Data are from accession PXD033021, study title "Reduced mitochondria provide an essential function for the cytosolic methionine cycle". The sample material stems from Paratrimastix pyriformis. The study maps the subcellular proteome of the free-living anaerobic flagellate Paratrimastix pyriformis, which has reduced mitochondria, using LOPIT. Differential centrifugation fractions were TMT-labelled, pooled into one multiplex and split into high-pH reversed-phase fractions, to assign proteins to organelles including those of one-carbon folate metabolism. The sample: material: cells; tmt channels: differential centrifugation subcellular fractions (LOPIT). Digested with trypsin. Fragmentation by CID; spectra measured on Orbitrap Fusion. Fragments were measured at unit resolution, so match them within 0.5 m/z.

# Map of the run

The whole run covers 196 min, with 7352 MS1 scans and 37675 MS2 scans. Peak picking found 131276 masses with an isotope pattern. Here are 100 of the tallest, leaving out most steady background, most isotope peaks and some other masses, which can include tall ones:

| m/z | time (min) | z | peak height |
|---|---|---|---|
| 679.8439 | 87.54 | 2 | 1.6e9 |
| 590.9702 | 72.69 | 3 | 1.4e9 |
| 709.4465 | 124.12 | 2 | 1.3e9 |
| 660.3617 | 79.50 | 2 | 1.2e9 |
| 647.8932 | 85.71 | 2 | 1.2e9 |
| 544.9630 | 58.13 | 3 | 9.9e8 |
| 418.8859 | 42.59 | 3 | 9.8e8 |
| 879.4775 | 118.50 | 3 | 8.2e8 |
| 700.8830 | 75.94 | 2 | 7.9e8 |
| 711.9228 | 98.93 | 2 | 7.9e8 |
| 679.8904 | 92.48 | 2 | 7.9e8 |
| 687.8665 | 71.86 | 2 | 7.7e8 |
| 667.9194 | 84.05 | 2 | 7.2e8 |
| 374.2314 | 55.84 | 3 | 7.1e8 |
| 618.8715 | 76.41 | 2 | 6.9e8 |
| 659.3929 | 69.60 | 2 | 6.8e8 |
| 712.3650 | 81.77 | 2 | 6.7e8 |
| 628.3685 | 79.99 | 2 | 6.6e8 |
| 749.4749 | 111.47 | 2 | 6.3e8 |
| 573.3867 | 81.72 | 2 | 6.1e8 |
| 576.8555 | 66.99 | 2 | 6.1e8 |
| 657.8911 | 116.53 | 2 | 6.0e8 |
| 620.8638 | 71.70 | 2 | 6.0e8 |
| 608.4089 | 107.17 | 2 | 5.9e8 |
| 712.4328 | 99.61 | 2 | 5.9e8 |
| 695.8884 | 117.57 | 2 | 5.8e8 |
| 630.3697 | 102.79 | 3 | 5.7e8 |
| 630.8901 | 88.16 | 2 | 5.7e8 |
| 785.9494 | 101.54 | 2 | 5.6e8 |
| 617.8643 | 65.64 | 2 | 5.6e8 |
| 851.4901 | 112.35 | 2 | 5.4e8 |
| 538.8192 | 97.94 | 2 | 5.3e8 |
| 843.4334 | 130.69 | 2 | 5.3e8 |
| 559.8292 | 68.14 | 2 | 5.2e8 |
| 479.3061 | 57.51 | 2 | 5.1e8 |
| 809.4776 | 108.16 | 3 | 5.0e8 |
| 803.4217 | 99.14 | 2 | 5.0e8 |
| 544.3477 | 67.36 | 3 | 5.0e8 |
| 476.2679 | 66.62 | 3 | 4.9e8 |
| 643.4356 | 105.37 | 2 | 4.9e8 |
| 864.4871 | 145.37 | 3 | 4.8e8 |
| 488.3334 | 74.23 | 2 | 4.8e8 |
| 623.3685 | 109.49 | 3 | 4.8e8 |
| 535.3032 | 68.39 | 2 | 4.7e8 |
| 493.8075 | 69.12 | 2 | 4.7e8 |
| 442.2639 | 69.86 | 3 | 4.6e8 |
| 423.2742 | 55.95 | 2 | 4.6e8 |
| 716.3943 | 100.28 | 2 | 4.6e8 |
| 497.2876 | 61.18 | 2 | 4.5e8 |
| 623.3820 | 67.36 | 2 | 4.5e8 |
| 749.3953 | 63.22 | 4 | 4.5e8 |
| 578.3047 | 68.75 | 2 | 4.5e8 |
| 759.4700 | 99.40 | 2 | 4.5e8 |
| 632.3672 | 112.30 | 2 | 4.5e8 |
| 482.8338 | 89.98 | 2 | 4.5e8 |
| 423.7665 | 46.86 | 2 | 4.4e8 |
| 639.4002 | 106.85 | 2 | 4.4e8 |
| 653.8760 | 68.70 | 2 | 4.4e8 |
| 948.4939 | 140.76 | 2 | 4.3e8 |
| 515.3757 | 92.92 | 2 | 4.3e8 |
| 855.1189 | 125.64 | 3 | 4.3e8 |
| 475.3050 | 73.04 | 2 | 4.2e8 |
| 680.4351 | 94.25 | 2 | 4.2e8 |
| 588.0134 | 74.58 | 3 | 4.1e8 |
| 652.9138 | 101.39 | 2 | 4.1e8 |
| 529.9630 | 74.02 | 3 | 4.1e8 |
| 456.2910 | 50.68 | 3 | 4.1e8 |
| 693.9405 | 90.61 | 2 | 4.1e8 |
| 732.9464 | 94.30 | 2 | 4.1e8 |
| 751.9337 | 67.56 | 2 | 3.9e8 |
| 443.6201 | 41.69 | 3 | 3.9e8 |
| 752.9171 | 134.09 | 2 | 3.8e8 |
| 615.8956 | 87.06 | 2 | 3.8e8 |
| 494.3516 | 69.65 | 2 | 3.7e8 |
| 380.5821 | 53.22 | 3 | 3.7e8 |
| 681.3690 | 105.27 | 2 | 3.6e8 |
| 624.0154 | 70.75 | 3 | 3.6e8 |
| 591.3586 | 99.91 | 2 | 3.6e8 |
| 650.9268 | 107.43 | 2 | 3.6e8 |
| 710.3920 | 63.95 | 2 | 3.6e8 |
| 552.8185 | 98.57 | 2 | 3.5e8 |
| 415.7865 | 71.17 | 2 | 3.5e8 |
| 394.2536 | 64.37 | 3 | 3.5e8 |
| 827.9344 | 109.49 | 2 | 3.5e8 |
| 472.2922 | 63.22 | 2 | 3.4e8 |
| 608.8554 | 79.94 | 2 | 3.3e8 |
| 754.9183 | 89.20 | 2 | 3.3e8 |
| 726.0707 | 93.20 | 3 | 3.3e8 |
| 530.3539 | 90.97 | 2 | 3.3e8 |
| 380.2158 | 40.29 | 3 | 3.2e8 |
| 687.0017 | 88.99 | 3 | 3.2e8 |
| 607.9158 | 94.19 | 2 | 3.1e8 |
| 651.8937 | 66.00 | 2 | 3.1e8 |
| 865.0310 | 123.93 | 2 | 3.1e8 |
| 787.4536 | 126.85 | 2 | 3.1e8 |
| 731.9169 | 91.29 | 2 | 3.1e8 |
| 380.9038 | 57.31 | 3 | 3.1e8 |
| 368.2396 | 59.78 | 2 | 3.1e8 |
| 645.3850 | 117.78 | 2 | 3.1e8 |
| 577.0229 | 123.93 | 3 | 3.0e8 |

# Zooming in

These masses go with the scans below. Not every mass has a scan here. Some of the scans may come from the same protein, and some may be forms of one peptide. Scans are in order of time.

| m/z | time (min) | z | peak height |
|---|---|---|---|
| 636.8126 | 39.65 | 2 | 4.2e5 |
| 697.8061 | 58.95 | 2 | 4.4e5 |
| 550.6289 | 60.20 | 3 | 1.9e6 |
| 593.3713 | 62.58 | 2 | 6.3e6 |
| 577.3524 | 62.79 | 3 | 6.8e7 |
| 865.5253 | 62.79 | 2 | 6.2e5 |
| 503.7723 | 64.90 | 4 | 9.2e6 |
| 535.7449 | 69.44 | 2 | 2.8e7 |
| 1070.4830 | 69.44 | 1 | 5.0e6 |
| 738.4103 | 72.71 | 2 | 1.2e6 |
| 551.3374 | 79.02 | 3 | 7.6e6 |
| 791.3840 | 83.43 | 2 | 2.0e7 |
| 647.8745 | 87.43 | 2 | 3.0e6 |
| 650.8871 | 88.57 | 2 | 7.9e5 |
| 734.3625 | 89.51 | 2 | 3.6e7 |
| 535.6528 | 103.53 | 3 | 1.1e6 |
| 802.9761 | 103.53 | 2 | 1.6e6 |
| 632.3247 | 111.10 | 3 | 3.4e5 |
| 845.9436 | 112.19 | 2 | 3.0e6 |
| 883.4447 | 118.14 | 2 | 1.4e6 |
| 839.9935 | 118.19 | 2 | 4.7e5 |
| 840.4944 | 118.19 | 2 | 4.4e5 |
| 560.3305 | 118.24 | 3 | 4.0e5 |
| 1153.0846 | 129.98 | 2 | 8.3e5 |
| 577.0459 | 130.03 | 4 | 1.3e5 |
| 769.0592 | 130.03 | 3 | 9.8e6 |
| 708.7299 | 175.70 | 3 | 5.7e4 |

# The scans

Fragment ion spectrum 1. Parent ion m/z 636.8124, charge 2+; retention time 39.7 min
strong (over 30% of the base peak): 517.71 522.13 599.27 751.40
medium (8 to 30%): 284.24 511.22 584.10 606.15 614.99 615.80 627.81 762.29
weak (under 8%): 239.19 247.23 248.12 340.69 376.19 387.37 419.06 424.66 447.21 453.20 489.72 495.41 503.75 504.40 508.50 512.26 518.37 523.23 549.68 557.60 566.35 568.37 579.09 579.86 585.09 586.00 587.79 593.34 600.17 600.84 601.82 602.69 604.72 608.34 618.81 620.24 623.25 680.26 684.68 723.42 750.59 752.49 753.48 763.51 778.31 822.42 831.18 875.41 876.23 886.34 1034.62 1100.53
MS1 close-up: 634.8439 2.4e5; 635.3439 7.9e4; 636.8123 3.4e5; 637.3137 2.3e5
ID: [+229.1629]-GAHAGGAPGEYG, 99%
From: RNA binding protein (PAPYR_1901, A0ABQ8UYD9)
Marked peaks: {"495.41": "b3", "517.71": "b10 2+", "522.13": "y5", "523.23": "y5 iso1", "566.35": "b4", "593.34": "y6", "599.27": "b11 2+", "623.25": "b5", "627.81": "precursor-H2O 2+", "680.26": "b6", "723.42": "a7", "751.40": "b7", "752.49": "b7 iso1", "778.31": "y9", "1034.62": "b10"}

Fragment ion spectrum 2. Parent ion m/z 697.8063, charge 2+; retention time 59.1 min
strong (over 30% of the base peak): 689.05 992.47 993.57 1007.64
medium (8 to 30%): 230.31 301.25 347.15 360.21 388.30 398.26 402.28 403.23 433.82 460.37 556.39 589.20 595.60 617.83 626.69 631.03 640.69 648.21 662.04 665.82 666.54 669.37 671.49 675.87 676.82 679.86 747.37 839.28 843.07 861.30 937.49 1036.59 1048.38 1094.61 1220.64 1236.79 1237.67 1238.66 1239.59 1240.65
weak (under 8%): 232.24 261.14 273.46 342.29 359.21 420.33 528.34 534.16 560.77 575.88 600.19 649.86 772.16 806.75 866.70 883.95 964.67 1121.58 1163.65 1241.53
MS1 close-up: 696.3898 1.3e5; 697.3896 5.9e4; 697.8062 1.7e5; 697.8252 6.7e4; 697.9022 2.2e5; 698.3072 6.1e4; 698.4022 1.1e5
ID: AAMEMNGTEIDGR, 99%
From: RNA binding protein (PAPYR_1901, A0ABQ8UYD9)
Marked peaks: {"232.24": "y2", "347.15": "y3", "460.37": "y4", "534.16": "b5", "589.20": "y5", "626.69": "y11 2+", "648.21": "b6", "689.05": "precursor-H2O 2+", "747.37": "y7", "861.30": "y8", "992.47": "y9", "993.57": "y9 iso1", "1048.38": "b10", "1121.58": "y10", "1163.65": "b11", "1220.64": "b12"}

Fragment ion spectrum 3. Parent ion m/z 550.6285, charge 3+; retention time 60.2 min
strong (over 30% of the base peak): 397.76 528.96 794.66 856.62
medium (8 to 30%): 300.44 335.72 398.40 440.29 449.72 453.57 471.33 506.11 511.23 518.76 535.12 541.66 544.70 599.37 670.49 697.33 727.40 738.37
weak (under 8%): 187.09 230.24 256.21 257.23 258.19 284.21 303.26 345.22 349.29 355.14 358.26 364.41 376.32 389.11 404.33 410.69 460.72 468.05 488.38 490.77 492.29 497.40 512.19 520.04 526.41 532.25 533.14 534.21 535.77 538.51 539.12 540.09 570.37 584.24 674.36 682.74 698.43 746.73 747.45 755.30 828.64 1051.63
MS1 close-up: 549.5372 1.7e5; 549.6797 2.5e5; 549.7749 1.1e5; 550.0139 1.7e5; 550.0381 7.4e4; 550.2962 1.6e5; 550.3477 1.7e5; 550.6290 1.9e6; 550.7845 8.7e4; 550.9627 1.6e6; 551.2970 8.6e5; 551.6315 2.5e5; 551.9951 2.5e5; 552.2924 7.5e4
ID: [+229.1629]-QLQAGEPWAHQR, 99%
From: Uncharacterized protein (PAPYR_7185, A0ABQ8UF43)
Marked peaks: {"300.44": "b3 2+", "303.26": "y2", "335.72": "b4 2+", "358.26": "b1", "397.76": "y6 2+", "440.29": "y3", "471.33": "b2", "490.77": "y8 2+", "511.23": "y4", "512.19": "y4 iso1", "526.41": "y9 2+", "544.70": "precursor-H2O 3+", "570.37": "b8 2+", "599.37": "b3", "670.49": "b4", "674.36": "b10 2+", "697.33": "y5", "698.43": "y5 iso1", "727.40": "b5", "738.37": "b11 2+", "856.62": "b6", "1051.63": "y9"}

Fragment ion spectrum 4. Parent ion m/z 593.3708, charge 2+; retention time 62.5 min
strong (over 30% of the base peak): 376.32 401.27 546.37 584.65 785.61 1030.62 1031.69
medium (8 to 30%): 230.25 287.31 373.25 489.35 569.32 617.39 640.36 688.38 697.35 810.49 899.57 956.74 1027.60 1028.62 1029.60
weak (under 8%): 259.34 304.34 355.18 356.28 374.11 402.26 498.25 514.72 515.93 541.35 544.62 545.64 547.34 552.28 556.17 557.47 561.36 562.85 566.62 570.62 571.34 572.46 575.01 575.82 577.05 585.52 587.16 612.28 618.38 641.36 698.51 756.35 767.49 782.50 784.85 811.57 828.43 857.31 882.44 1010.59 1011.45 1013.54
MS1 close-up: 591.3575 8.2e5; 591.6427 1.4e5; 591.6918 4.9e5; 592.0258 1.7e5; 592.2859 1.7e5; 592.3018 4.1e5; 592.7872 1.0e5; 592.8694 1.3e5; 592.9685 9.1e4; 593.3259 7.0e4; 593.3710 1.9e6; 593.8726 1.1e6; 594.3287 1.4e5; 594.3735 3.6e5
ID: [+229.1629]-GNPAAGLK[+229.1629], 99%
From: Serine/threonine-protein kinase CTR1 (PAPYR_4122, A0ABQ8UKI7)
Marked peaks: {"259.34": "a1", "287.31": "b1", "373.25": "a2", "376.32": "y1", "401.27": "b2", "402.26": "b2 iso1", "489.35": "y2", "498.25": "b3", "541.35": "a4", "546.37": "y3", "547.34": "y3 iso1", "552.28": "b4-NH3", "569.32": "b4", "584.65": "precursor-H2O 2+", "617.39": "y4", "618.38": "y4 iso1", "640.36": "b5", "641.36": "b5 iso1", "688.38": "y5", "697.35": "b6", "698.51": "b6 iso1", "767.49": "y6-H2O", "782.50": "a7", "785.61": "y6", "810.49": "b7", "811.57": "b7 iso1", "882.44": "y7-NH3", "899.57": "y7"}

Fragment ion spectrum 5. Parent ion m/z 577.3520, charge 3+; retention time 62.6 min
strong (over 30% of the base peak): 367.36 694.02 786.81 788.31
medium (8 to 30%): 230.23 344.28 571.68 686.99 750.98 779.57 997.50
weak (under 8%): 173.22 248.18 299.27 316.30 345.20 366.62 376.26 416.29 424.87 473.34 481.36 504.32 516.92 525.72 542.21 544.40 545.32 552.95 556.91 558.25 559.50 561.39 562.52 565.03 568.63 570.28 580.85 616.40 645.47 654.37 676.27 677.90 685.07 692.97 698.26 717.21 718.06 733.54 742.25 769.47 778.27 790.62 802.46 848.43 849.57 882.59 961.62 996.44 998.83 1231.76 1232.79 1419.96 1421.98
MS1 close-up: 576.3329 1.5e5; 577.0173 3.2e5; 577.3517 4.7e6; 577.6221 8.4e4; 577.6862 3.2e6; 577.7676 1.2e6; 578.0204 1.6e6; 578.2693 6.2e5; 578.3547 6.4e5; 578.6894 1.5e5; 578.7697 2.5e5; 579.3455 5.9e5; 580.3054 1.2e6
ID: [+229.1629]-NPEQAIDK[+229.1629]K[+229.1629], 99%
From: RNA binding protein (PAPYR_1901, A0ABQ8UYD9)
Marked peaks: {"316.30": "a1", "344.28": "b1", "367.36": "y2 2+", "376.26": "y1", "481.36": "y4 2+", "516.92": "y5 2+", "570.28": "b3", "571.68": "precursor-H2O 3+", "645.47": "y7 2+", "677.90": "b8 2+", "685.07": "y8-H2O 2+", "694.02": "y8 2+", "698.26": "b4", "733.54": "y2", "769.47": "b5", "848.43": "y3", "849.57": "y3 iso1", "882.59": "b6", "961.62": "y4", "997.50": "b7"}

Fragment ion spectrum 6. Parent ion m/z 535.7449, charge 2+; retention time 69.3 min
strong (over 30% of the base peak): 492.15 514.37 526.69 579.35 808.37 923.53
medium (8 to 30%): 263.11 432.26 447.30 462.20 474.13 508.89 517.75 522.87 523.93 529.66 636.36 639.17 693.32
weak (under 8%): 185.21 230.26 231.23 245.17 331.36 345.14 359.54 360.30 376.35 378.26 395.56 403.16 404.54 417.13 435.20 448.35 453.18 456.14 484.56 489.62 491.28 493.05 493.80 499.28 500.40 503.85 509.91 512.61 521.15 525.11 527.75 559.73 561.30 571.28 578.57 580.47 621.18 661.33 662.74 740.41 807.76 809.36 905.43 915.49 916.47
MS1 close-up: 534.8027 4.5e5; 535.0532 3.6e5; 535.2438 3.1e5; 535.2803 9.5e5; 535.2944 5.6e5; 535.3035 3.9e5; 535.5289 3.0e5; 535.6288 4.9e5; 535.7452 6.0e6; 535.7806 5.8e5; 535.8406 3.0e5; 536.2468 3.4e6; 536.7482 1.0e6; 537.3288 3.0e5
ID: [+229.1629]-TTFGGDDE, 99%
From: RNA binding protein (PAPYR_1901, A0ABQ8UYD9)
Marked peaks: {"245.17": "y2-H2O", "263.11": "y2", "331.36": "b1", "378.26": "y3", "417.13": "y4-H2O", "432.26": "b2", "435.20": "y4", "474.13": "y5-H2O", "492.15": "y5", "493.05": "y5 iso1", "526.69": "precursor-H2O 2+", "561.30": "b3-H2O", "579.35": "b3", "580.47": "b3 iso1", "621.18": "y6-H2O", "636.36": "b4", "639.17": "y6", "693.32": "b5", "808.37": "b6", "809.36": "b6 iso1", "905.43": "b7-H2O", "923.53": "b7"}

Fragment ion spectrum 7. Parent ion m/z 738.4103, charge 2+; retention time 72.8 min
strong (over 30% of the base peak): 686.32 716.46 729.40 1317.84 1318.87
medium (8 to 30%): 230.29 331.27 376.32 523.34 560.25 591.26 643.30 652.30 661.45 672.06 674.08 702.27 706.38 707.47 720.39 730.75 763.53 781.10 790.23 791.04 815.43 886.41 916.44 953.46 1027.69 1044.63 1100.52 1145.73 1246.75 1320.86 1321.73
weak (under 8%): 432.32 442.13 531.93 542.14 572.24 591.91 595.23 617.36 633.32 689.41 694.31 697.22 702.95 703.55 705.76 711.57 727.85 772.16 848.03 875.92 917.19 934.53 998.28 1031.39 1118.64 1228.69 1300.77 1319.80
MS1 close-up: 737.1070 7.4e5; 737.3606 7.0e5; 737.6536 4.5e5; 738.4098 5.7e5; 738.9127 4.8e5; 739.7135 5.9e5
ID: [+229.1629]-TTQTEYFK[+229.1629], 99%
From: Serine/threonine-protein kinase CTR1 (PAPYR_4122, A0ABQ8UKI7)
Marked peaks: {"331.27": "b1", "376.32": "y1", "432.32": "b2", "523.34": "y2", "542.14": "b3-H2O", "560.25": "b3", "633.32": "a4", "643.30": "b4-H2O", "661.45": "b4", "686.32": "y3", "729.40": "precursor-H2O 2+", "790.23": "b5", "815.43": "y4", "916.44": "y5", "953.46": "b6", "1044.63": "y6", "1100.52": "b7", "1145.73": "y7"}

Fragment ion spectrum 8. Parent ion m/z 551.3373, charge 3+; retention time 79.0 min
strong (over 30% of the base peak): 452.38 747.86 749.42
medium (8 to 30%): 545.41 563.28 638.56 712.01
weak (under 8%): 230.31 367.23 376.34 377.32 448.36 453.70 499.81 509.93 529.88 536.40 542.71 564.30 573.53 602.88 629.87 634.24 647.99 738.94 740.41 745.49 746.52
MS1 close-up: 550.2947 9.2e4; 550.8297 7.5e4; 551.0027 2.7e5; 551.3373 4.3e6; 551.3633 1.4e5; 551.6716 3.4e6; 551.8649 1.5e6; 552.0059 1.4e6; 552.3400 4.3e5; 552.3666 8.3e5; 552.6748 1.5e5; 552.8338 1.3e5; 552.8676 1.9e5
ID: [+229.1629]-FADADGLK[+229.1629]K[+229.1629], 99%
From: RNA binding protein (PAPYR_1901, A0ABQ8UYD9)
Marked peaks: {"376.34": "y1", "377.32": "b1", "452.38": "y4 2+", "563.28": "b3", "564.30": "b3 iso1", "602.88": "y7 2+", "638.56": "y8 2+", "749.42": "b5"}

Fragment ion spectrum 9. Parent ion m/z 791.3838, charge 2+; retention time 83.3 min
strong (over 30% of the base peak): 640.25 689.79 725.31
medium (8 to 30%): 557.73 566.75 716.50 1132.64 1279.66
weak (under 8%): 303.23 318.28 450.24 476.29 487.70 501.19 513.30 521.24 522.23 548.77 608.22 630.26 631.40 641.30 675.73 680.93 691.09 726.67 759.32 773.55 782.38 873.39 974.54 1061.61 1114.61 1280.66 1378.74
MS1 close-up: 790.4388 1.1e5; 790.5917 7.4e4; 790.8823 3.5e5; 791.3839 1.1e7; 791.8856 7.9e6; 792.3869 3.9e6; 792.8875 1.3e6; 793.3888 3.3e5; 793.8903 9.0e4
ID: [+229.1629]-AAEEENTSAFVAN, 99%
From: RNA binding protein (PAPYR_1901, A0ABQ8UYD9)
Marked peaks: {"303.23": "y3", "450.24": "y4", "759.32": "b5", "782.38": "precursor-H2O 2+", "873.39": "b6", "974.54": "b7", "1061.61": "b8", "1114.61": "b9-H2O", "1132.64": "b9", "1279.66": "b10", "1280.66": "b10 iso1", "1378.74": "b11"}

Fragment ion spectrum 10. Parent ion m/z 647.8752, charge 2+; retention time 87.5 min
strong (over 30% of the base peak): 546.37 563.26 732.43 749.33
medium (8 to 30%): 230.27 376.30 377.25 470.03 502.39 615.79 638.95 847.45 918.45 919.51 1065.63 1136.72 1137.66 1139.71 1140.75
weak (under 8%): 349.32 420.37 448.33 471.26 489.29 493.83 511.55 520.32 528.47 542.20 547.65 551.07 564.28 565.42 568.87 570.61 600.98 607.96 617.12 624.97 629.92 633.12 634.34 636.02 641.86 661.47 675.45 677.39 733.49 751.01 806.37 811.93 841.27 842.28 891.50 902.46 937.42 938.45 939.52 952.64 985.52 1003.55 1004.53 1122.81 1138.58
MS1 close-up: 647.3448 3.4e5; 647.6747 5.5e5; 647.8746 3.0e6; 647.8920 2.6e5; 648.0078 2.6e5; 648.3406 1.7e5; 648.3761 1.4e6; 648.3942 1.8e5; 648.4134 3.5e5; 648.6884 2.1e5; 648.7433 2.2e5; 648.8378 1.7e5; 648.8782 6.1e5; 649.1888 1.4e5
Against scan 8, this peptide measures about 357.25 Da lighter. Recurring here: scan 8's b1, b3, b5 and y1.
ID: [+229.1629]-FADADGLK[+229.1629], 99%
From: RNA binding protein (PAPYR_1901, A0ABQ8UYD9)
Marked peaks: {"349.32": "a1", "376.30": "y1", "377.25": "b1", "420.37": "a2", "448.33": "b2", "489.29": "y2", "546.37": "y3", "563.26": "b3", "564.28": "b3 iso1", "634.34": "b4", "638.95": "precursor-H2O 2+", "661.47": "y4", "732.43": "y5", "733.49": "y5 iso1", "749.33": "b5", "806.37": "b6", "847.45": "y6", "891.50": "a7", "918.45": "y7", "919.51": "b7"}

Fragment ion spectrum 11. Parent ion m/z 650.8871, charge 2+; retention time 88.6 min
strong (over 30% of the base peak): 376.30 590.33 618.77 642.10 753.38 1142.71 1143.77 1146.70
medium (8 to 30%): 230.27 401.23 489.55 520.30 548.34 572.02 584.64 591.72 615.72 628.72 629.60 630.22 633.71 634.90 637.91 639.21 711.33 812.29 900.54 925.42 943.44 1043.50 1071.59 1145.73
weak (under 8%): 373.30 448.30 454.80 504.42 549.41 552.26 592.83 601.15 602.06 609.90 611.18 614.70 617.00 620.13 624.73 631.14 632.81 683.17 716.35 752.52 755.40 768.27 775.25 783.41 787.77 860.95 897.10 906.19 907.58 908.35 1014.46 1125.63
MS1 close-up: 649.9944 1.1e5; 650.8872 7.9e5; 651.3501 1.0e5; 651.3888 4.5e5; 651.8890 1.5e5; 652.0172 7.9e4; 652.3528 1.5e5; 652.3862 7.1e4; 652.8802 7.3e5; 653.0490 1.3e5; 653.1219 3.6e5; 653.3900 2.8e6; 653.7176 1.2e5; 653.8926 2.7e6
ID: [+229.1629]-GNFYTLK[+229.1629], 99%
From: Serine/threonine-protein kinase CTR1 (PAPYR_4122, A0ABQ8UKI7)
Marked peaks: {"373.30": "a2", "376.30": "y1", "401.23": "b2", "489.55": "y2", "520.30": "a3", "548.34": "b3", "549.41": "b3 iso1", "590.33": "y3", "642.10": "precursor-H2O 2+", "711.33": "b4", "753.38": "y4", "812.29": "b5", "900.54": "y5", "907.58": "b6-H2O", "925.42": "b6", "1014.46": "y6"}

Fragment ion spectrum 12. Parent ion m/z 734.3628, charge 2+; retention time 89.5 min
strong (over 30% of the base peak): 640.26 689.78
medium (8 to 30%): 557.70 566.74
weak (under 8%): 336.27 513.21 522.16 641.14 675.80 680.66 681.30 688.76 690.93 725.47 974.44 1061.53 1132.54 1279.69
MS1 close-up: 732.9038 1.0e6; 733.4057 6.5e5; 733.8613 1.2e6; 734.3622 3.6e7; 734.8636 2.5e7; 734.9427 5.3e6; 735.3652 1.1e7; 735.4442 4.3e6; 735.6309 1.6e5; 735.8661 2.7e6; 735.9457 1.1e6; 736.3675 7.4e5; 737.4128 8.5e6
Compared with scan 9, this peptide measures about 114.04 Da lighter. The peaks in common include that scan's b7, b8, b9 and b10. Moved by the same mass: that scan's y4 to 336.27 (y3 here).
ID: [+229.1629]-AAEEENTSAFVA, 90%
From: RNA binding protein (PAPYR_1901, A0ABQ8UYD9)
Marked peaks: {"336.27": "y3", "725.47": "precursor-H2O 2+", "974.44": "b7", "1061.53": "b8", "1132.54": "b9", "1279.69": "b10"}

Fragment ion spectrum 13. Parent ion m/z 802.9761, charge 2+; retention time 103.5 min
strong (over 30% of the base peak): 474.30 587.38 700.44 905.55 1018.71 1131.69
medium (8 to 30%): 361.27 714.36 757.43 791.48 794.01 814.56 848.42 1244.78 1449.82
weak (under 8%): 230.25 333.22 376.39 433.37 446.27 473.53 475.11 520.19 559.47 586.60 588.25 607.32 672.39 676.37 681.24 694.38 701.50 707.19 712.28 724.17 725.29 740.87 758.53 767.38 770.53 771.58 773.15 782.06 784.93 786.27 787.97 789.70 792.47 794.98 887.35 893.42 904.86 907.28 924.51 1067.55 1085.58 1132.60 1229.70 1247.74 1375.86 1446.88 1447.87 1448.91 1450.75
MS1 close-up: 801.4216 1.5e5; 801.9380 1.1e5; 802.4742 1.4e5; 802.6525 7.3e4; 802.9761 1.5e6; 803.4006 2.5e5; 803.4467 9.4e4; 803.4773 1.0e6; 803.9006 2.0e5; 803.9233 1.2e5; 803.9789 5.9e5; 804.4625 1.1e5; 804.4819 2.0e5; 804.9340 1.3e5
ID: [+229.1629]-MILIGGPSSSGK[+229.1629], 99%
From: Serine/threonine-protein kinase CTR1 (PAPYR_4122, A0ABQ8UKI7)
Marked peaks: {"333.22": "a1", "361.27": "b1", "376.39": "y1", "433.37": "y2", "446.27": "a2", "474.30": "b2", "475.11": "b2 iso1", "559.47": "a3", "587.38": "b3", "588.25": "b3 iso1", "607.32": "y4", "676.37": "y5-H2O", "694.38": "y5", "700.44": "b4", "701.50": "b4 iso1", "757.43": "b5", "758.53": "b5 iso1", "791.48": "y6", "792.47": "y6 iso1", "794.01": "precursor-H2O 2+", "814.56": "b6", "848.42": "y7", "905.55": "y8", "1018.71": "y9", "1067.55": "b9-H2O", "1085.58": "b9", "1131.69": "y10", "1132.60": "y10 iso1", "1229.70": "b11", "1244.78": "y11"}

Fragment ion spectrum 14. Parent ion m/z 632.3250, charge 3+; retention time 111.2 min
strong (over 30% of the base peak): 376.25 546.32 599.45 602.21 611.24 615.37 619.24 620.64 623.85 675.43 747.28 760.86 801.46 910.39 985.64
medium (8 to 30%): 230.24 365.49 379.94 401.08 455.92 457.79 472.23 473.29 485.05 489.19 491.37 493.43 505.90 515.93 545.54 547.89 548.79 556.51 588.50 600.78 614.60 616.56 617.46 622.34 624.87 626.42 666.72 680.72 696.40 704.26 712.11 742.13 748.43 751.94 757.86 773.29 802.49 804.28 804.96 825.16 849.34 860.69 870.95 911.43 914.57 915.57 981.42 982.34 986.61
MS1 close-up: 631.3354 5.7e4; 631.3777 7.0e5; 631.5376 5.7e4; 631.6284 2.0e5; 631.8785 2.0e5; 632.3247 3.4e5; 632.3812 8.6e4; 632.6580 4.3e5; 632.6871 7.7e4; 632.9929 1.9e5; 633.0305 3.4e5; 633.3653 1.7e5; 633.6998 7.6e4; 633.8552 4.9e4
ID: [+229.1629]-LNTGWLAYQFC[+57.0215]HR, 99%
From: Uncharacterized protein (PAPYR_7185, A0ABQ8UF43)
Marked peaks: {"455.92": "y6 2+", "457.79": "b6 2+", "472.23": "y3", "491.37": "y7 2+", "493.43": "b7 2+", "547.89": "y8 2+", "602.21": "y4-NH3", "615.37": "b4", "616.56": "b4 iso1", "619.24": "y4", "626.42": "precursor-H2O 3+", "747.28": "y5", "748.43": "y5 iso1", "801.46": "b5", "802.49": "b5 iso1", "910.39": "y6", "911.43": "y6 iso1", "914.57": "b6", "915.57": "b6 iso1", "981.42": "y7", "985.64": "b7", "986.61": "b7 iso1"}

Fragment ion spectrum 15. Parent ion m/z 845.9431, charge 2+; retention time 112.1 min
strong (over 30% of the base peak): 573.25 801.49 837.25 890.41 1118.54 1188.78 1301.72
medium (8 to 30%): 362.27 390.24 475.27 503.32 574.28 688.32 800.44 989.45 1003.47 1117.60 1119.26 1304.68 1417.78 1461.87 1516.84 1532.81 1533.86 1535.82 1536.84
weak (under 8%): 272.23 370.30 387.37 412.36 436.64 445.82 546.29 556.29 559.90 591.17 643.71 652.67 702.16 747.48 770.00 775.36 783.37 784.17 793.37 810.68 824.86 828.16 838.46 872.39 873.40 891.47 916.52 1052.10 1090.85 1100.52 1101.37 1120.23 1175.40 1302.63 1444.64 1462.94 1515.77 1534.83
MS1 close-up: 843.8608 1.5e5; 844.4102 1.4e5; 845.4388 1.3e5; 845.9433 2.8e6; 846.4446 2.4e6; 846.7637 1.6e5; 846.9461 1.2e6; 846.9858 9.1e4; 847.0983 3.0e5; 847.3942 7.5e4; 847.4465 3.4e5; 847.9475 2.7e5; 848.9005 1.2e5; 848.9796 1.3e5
ID: [+229.1629]-C[+57.0215]LGSGGELLWDVR, 55%; or [+229.1629]-C[+57.0215]LGSGGLELWDVR, 15%; or none of these, 30%
The order of two neighbouring residues is in doubt.
Marked peaks, assuming the first: {"362.27": "a1", "390.24": "b1", "475.27": "a2", "503.32": "b2", "688.32": "y5", "801.49": "y6", "837.25": "precursor-H2O 2+", "872.39": "b7-H2O", "873.40": "b7-NH3", "890.41": "b7", "891.47": "b7 iso1", "1003.47": "b8", "1188.78": "y11", "1301.72": "y12", "1417.78": "b11", "1516.84": "b12"}

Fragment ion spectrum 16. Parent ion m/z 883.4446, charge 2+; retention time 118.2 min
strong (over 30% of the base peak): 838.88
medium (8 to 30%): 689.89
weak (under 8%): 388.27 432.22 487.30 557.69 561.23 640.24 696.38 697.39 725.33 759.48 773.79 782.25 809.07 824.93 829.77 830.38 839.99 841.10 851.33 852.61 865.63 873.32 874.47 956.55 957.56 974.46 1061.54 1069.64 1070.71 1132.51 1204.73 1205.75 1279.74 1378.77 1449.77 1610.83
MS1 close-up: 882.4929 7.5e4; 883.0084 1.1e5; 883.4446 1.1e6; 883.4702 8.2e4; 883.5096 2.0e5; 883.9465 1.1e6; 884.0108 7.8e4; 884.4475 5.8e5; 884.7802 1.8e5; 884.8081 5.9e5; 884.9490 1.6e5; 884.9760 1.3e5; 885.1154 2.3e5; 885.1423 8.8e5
Relative to scan 9, the neutral mass is about 184.12 Da heavier. The peaks in common include that scan's b8, b9, b10 and b11. Moved by the same mass: scan 9's y3 to 487.30 (y5 here).
ID: [+229.1629]-AAEEENTSAFVANIA, 90%
From: RNA binding protein (PAPYR_1901, A0ABQ8UYD9)
Marked peaks: {"388.27": "y4", "487.30": "y5", "874.47": "precursor-H2O 2+", "1061.54": "b8", "1132.51": "b9", "1279.74": "b10", "1378.77": "b11", "1449.77": "b12"}

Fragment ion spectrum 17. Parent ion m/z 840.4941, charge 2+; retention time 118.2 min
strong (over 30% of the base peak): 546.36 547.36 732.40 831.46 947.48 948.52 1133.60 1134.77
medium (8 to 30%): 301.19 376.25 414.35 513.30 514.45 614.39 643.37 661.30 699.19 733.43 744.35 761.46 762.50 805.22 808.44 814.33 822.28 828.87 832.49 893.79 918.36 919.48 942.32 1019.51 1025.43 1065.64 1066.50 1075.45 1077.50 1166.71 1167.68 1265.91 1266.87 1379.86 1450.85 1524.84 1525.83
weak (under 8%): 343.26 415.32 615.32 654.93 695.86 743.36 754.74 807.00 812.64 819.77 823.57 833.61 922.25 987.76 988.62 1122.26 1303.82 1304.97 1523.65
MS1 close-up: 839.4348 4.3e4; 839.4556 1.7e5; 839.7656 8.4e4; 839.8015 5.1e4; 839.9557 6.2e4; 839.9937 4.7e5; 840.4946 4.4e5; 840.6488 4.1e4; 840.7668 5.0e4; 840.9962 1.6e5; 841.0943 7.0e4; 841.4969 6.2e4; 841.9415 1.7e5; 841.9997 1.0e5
ID: [+229.1629]-AIVTFADADGLK[+229.1629] picked at isotope +1, 99%
From: RNA binding protein (PAPYR_1901, A0ABQ8UYD9)
Marked peaks: {"301.19": "b1", "376.25": "y1", "414.35": "b2", "415.32": "b2 iso1", "513.30": "b3", "546.36": "y3", "547.36": "y3 iso1", "614.39": "b4", "643.37": "y4-H2O", "661.30": "y4", "732.40": "y5", "743.36": "b5-H2O", "761.46": "b5", "831.46": "precursor-H2O 2+", "918.36": "y7", "919.48": "a7", "947.48": "b7", "1065.64": "y8", "1133.60": "b9", "1166.71": "y9", "1303.82": "b11"}

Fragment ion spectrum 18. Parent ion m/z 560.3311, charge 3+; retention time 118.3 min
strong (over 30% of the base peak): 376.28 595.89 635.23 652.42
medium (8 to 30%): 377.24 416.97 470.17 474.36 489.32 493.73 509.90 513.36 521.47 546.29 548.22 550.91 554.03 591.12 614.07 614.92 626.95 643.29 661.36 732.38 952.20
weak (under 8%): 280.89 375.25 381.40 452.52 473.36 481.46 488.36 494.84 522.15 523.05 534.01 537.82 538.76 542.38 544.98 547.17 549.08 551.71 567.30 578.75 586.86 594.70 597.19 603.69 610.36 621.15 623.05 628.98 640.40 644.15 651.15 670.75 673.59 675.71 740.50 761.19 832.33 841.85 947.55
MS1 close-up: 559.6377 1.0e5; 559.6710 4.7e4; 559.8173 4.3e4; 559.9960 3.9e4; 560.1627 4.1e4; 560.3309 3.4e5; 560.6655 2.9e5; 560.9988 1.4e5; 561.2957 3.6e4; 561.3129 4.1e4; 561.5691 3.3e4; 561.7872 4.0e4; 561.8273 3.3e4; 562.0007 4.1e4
Relative to scan 10, this peptide measures about 384.24 Da heavier. The peaks in common include that scan's y1, y2, y3, y4 and y5. Moved by the same mass: that scan's b3 to 947.55 (b7 here).
ID: [+229.1629]-AIVTFADADGLK[+229.1629], 99%
From: RNA binding protein (PAPYR_1901, A0ABQ8UYD9)
Marked peaks: {"376.28": "y1", "377.24": "y1 iso1", "416.97": "b6 2+", "474.36": "b7 2+", "489.32": "y2", "509.90": "b8 2+", "513.36": "b3", "546.29": "y3", "547.17": "y3 iso1", "567.30": "b9 2+", "595.89": "b10 2+", "643.29": "b11-H2O 2+ or y4-H2O", "652.42": "b11 2+", "661.36": "y4", "732.38": "y5", "947.55": "b7"}

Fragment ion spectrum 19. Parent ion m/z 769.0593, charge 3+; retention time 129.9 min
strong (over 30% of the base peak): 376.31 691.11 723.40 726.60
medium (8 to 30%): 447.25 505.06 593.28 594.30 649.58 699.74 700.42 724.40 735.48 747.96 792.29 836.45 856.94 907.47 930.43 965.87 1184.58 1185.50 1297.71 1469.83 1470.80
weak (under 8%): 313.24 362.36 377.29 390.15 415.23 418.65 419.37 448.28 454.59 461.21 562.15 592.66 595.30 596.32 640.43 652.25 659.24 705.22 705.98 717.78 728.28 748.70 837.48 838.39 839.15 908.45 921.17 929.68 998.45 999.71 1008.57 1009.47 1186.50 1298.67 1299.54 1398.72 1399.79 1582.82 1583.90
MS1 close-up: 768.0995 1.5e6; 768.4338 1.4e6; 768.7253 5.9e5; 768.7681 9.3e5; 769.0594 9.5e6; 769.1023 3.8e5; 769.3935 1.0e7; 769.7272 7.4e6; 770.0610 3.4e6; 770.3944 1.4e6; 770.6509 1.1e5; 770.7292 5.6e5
ID: [+229.1629]-QFFADC[+57.0215]GEITALEM[+15.9949]AK[+229.1629], 98%
From: RNA binding protein (PAPYR_1901, A0ABQ8UYD9)
Marked peaks: {"376.31": "y1", "377.29": "y1 iso1", "447.25": "y2", "448.28": "y2 iso1", "505.06": "y7 2+", "592.66": "b8 2+", "594.30": "y3", "595.30": "y3 iso1", "640.43": "b9-H2O 2+", "649.58": "b9 2+", "652.25": "b3", "691.11": "b10-H2O 2+", "699.74": "b10 2+", "723.40": "y4 or b4", "726.60": "b11-H2O 2+", "735.48": "b11 2+", "792.29": "y12 2+ or b12 2+", "836.45": "y5", "837.48": "y5 iso1", "907.47": "y6", "908.45": "y6 iso1", "998.45": "b6", "1008.57": "y7", "1009.47": "y7 iso1", "1184.58": "b8", "1185.50": "b8 iso1", "1297.71": "b9", "1298.67": "b9 iso1", "1398.72": "b10", "1399.79": "b10 iso1", "1469.83": "b11"}

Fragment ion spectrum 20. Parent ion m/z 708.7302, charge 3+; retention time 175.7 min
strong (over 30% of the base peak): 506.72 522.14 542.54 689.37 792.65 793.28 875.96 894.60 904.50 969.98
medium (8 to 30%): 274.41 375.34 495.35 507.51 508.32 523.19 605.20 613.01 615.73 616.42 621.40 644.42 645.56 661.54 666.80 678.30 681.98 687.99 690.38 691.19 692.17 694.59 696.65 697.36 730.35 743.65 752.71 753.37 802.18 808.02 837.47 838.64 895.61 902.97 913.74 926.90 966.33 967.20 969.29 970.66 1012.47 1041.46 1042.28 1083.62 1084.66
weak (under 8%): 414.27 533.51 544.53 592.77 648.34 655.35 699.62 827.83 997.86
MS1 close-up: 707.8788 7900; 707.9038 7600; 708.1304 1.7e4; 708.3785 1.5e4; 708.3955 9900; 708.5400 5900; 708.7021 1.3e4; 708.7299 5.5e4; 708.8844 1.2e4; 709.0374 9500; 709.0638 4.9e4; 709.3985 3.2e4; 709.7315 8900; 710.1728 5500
ID: [+229.1629]-C[+57.0215]SIVPLLAFGESVFTVR, 99%
From: Serine/threonine-protein kinase CTR1 (PAPYR_4122, A0ABQ8UKI7)
Marked peaks: {"375.34": "y3", "522.14": "y4", "523.19": "y4 iso1", "533.51": "b8-H2O 2+", "542.54": "b8 2+", "621.40": "y5", "644.42": "b10 2+", "689.37": "b4", "690.38": "b4 iso1", "743.65": "b12-H2O 2+", "752.71": "b12 2+", "793.28": "b13-H2O 2+", "802.18": "b13 2+", "837.47": "y7", "875.96": "b14 2+", "894.60": "y8", "895.61": "y8 iso1", "1012.47": "b7", "1041.46": "y9", "1042.28": "y9 iso1", "1083.62": "b8", "1084.66": "b8 iso1"}

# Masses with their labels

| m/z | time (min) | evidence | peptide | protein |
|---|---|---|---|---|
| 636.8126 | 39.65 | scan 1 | [+229.1629]-GAHAGGAPGEYG | RNA binding protein (A0ABQ8UYD9) |
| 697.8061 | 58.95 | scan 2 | AAMEMNGTEIDGR | RNA binding protein (A0ABQ8UYD9) |
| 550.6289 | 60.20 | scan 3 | [+229.1629]-QLQAGEPWAHQR | Uncharacterized protein (A0ABQ8UF43) |
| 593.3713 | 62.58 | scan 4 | [+229.1629]-GNPAAGLK[+229.1629] | Serine/threonine-protein kinase CTR1 (A0ABQ8UKI7) |
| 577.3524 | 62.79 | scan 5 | [+229.1629]-NPEQAIDK[+229.1629]K[+229.1629] | RNA binding protein (A0ABQ8UYD9) |
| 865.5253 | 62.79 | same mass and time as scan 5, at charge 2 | [+229.1629]-NPEQAIDK[+229.1629]K[+229.1629] | RNA binding protein (A0ABQ8UYD9) |
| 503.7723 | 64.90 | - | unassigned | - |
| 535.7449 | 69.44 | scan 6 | [+229.1629]-TTFGGDDE | RNA binding protein (A0ABQ8UYD9) |
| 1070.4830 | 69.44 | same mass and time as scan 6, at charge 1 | [+229.1629]-TTFGGDDE | RNA binding protein (A0ABQ8UYD9) |
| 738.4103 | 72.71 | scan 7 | [+229.1629]-TTQTEYFK[+229.1629] | Serine/threonine-protein kinase CTR1 (A0ABQ8UKI7) |
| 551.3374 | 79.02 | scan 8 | [+229.1629]-FADADGLK[+229.1629]K[+229.1629] | RNA binding protein (A0ABQ8UYD9) |
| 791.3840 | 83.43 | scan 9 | [+229.1629]-AAEEENTSAFVAN | RNA binding protein (A0ABQ8UYD9) |
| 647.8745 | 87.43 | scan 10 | [+229.1629]-FADADGLK[+229.1629] | RNA binding protein (A0ABQ8UYD9) |
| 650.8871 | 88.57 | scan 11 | [+229.1629]-GNFYTLK[+229.1629] | Serine/threonine-protein kinase CTR1 (A0ABQ8UKI7) |
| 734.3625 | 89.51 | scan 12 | [+229.1629]-AAEEENTSAFVA | RNA binding protein (A0ABQ8UYD9) |
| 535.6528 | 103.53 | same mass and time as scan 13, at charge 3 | [+229.1629]-MILIGGPSSSGK[+229.1629] | Serine/threonine-protein kinase CTR1 (A0ABQ8UKI7) |
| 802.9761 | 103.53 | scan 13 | [+229.1629]-MILIGGPSSSGK[+229.1629] | Serine/threonine-protein kinase CTR1 (A0ABQ8UKI7) |
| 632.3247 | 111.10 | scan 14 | [+229.1629]-LNTGWLAYQFC[+57.0215]HR | Uncharacterized protein (A0ABQ8UF43) |
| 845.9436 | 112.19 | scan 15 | [+229.1629]-C[+57.0215]LGSGGELLWDVR (uncertain) | - |
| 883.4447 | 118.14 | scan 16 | [+229.1629]-AAEEENTSAFVANIA | RNA binding protein (A0ABQ8UYD9) |
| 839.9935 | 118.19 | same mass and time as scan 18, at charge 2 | [+229.1629]-AIVTFADADGLK[+229.1629] | RNA binding protein (A0ABQ8UYD9) |
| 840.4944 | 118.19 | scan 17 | [+229.1629]-AIVTFADADGLK[+229.1629] picked at isotope +1 | RNA binding protein (A0ABQ8UYD9) |
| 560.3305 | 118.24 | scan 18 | [+229.1629]-AIVTFADADGLK[+229.1629] | RNA binding protein (A0ABQ8UYD9) |
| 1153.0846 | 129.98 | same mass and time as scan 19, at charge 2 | [+229.1629]-QFFADC[+57.0215]GEITALEM[+15.9949]AK[+229.1629] | RNA binding protein (A0ABQ8UYD9) |
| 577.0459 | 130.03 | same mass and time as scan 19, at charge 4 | [+229.1629]-QFFADC[+57.0215]GEITALEM[+15.9949]AK[+229.1629] | RNA binding protein (A0ABQ8UYD9) |
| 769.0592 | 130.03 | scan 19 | [+229.1629]-QFFADC[+57.0215]GEITALEM[+15.9949]AK[+229.1629] | RNA binding protein (A0ABQ8UYD9) |
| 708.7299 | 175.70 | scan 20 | [+229.1629]-C[+57.0215]SIVPLLAFGESVFTVR | Serine/threonine-protein kinase CTR1 (A0ABQ8UKI7) |

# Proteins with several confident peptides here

- Scans 1, 2, 5, 6, 8, 9, 10, 12, 16, 17, 18 and 19: 11 peptides of RNA binding protein (PAPYR_1901, A0ABQ8UYD9). These scans cover residues 5-13, 106-120, 130-145, 148-160, 250-262, 337-348 and 351-358 of its 358 residues.
- Scans 3 and 14: 2 peptides of Uncharacterized protein (PAPYR_7185, A0ABQ8UF43). These scans cover residues 10-21 and 41-53 of its 471 residues.
- Scans 4, 7, 11, 13 and 20: 5 peptides of Serine/threonine-protein kinase CTR1 (PAPYR_4122, A0ABQ8UKI7). These scans cover residues 1809-1825, 1954-1961, 2100-2106 and 2607-2626 of its 2880 residues.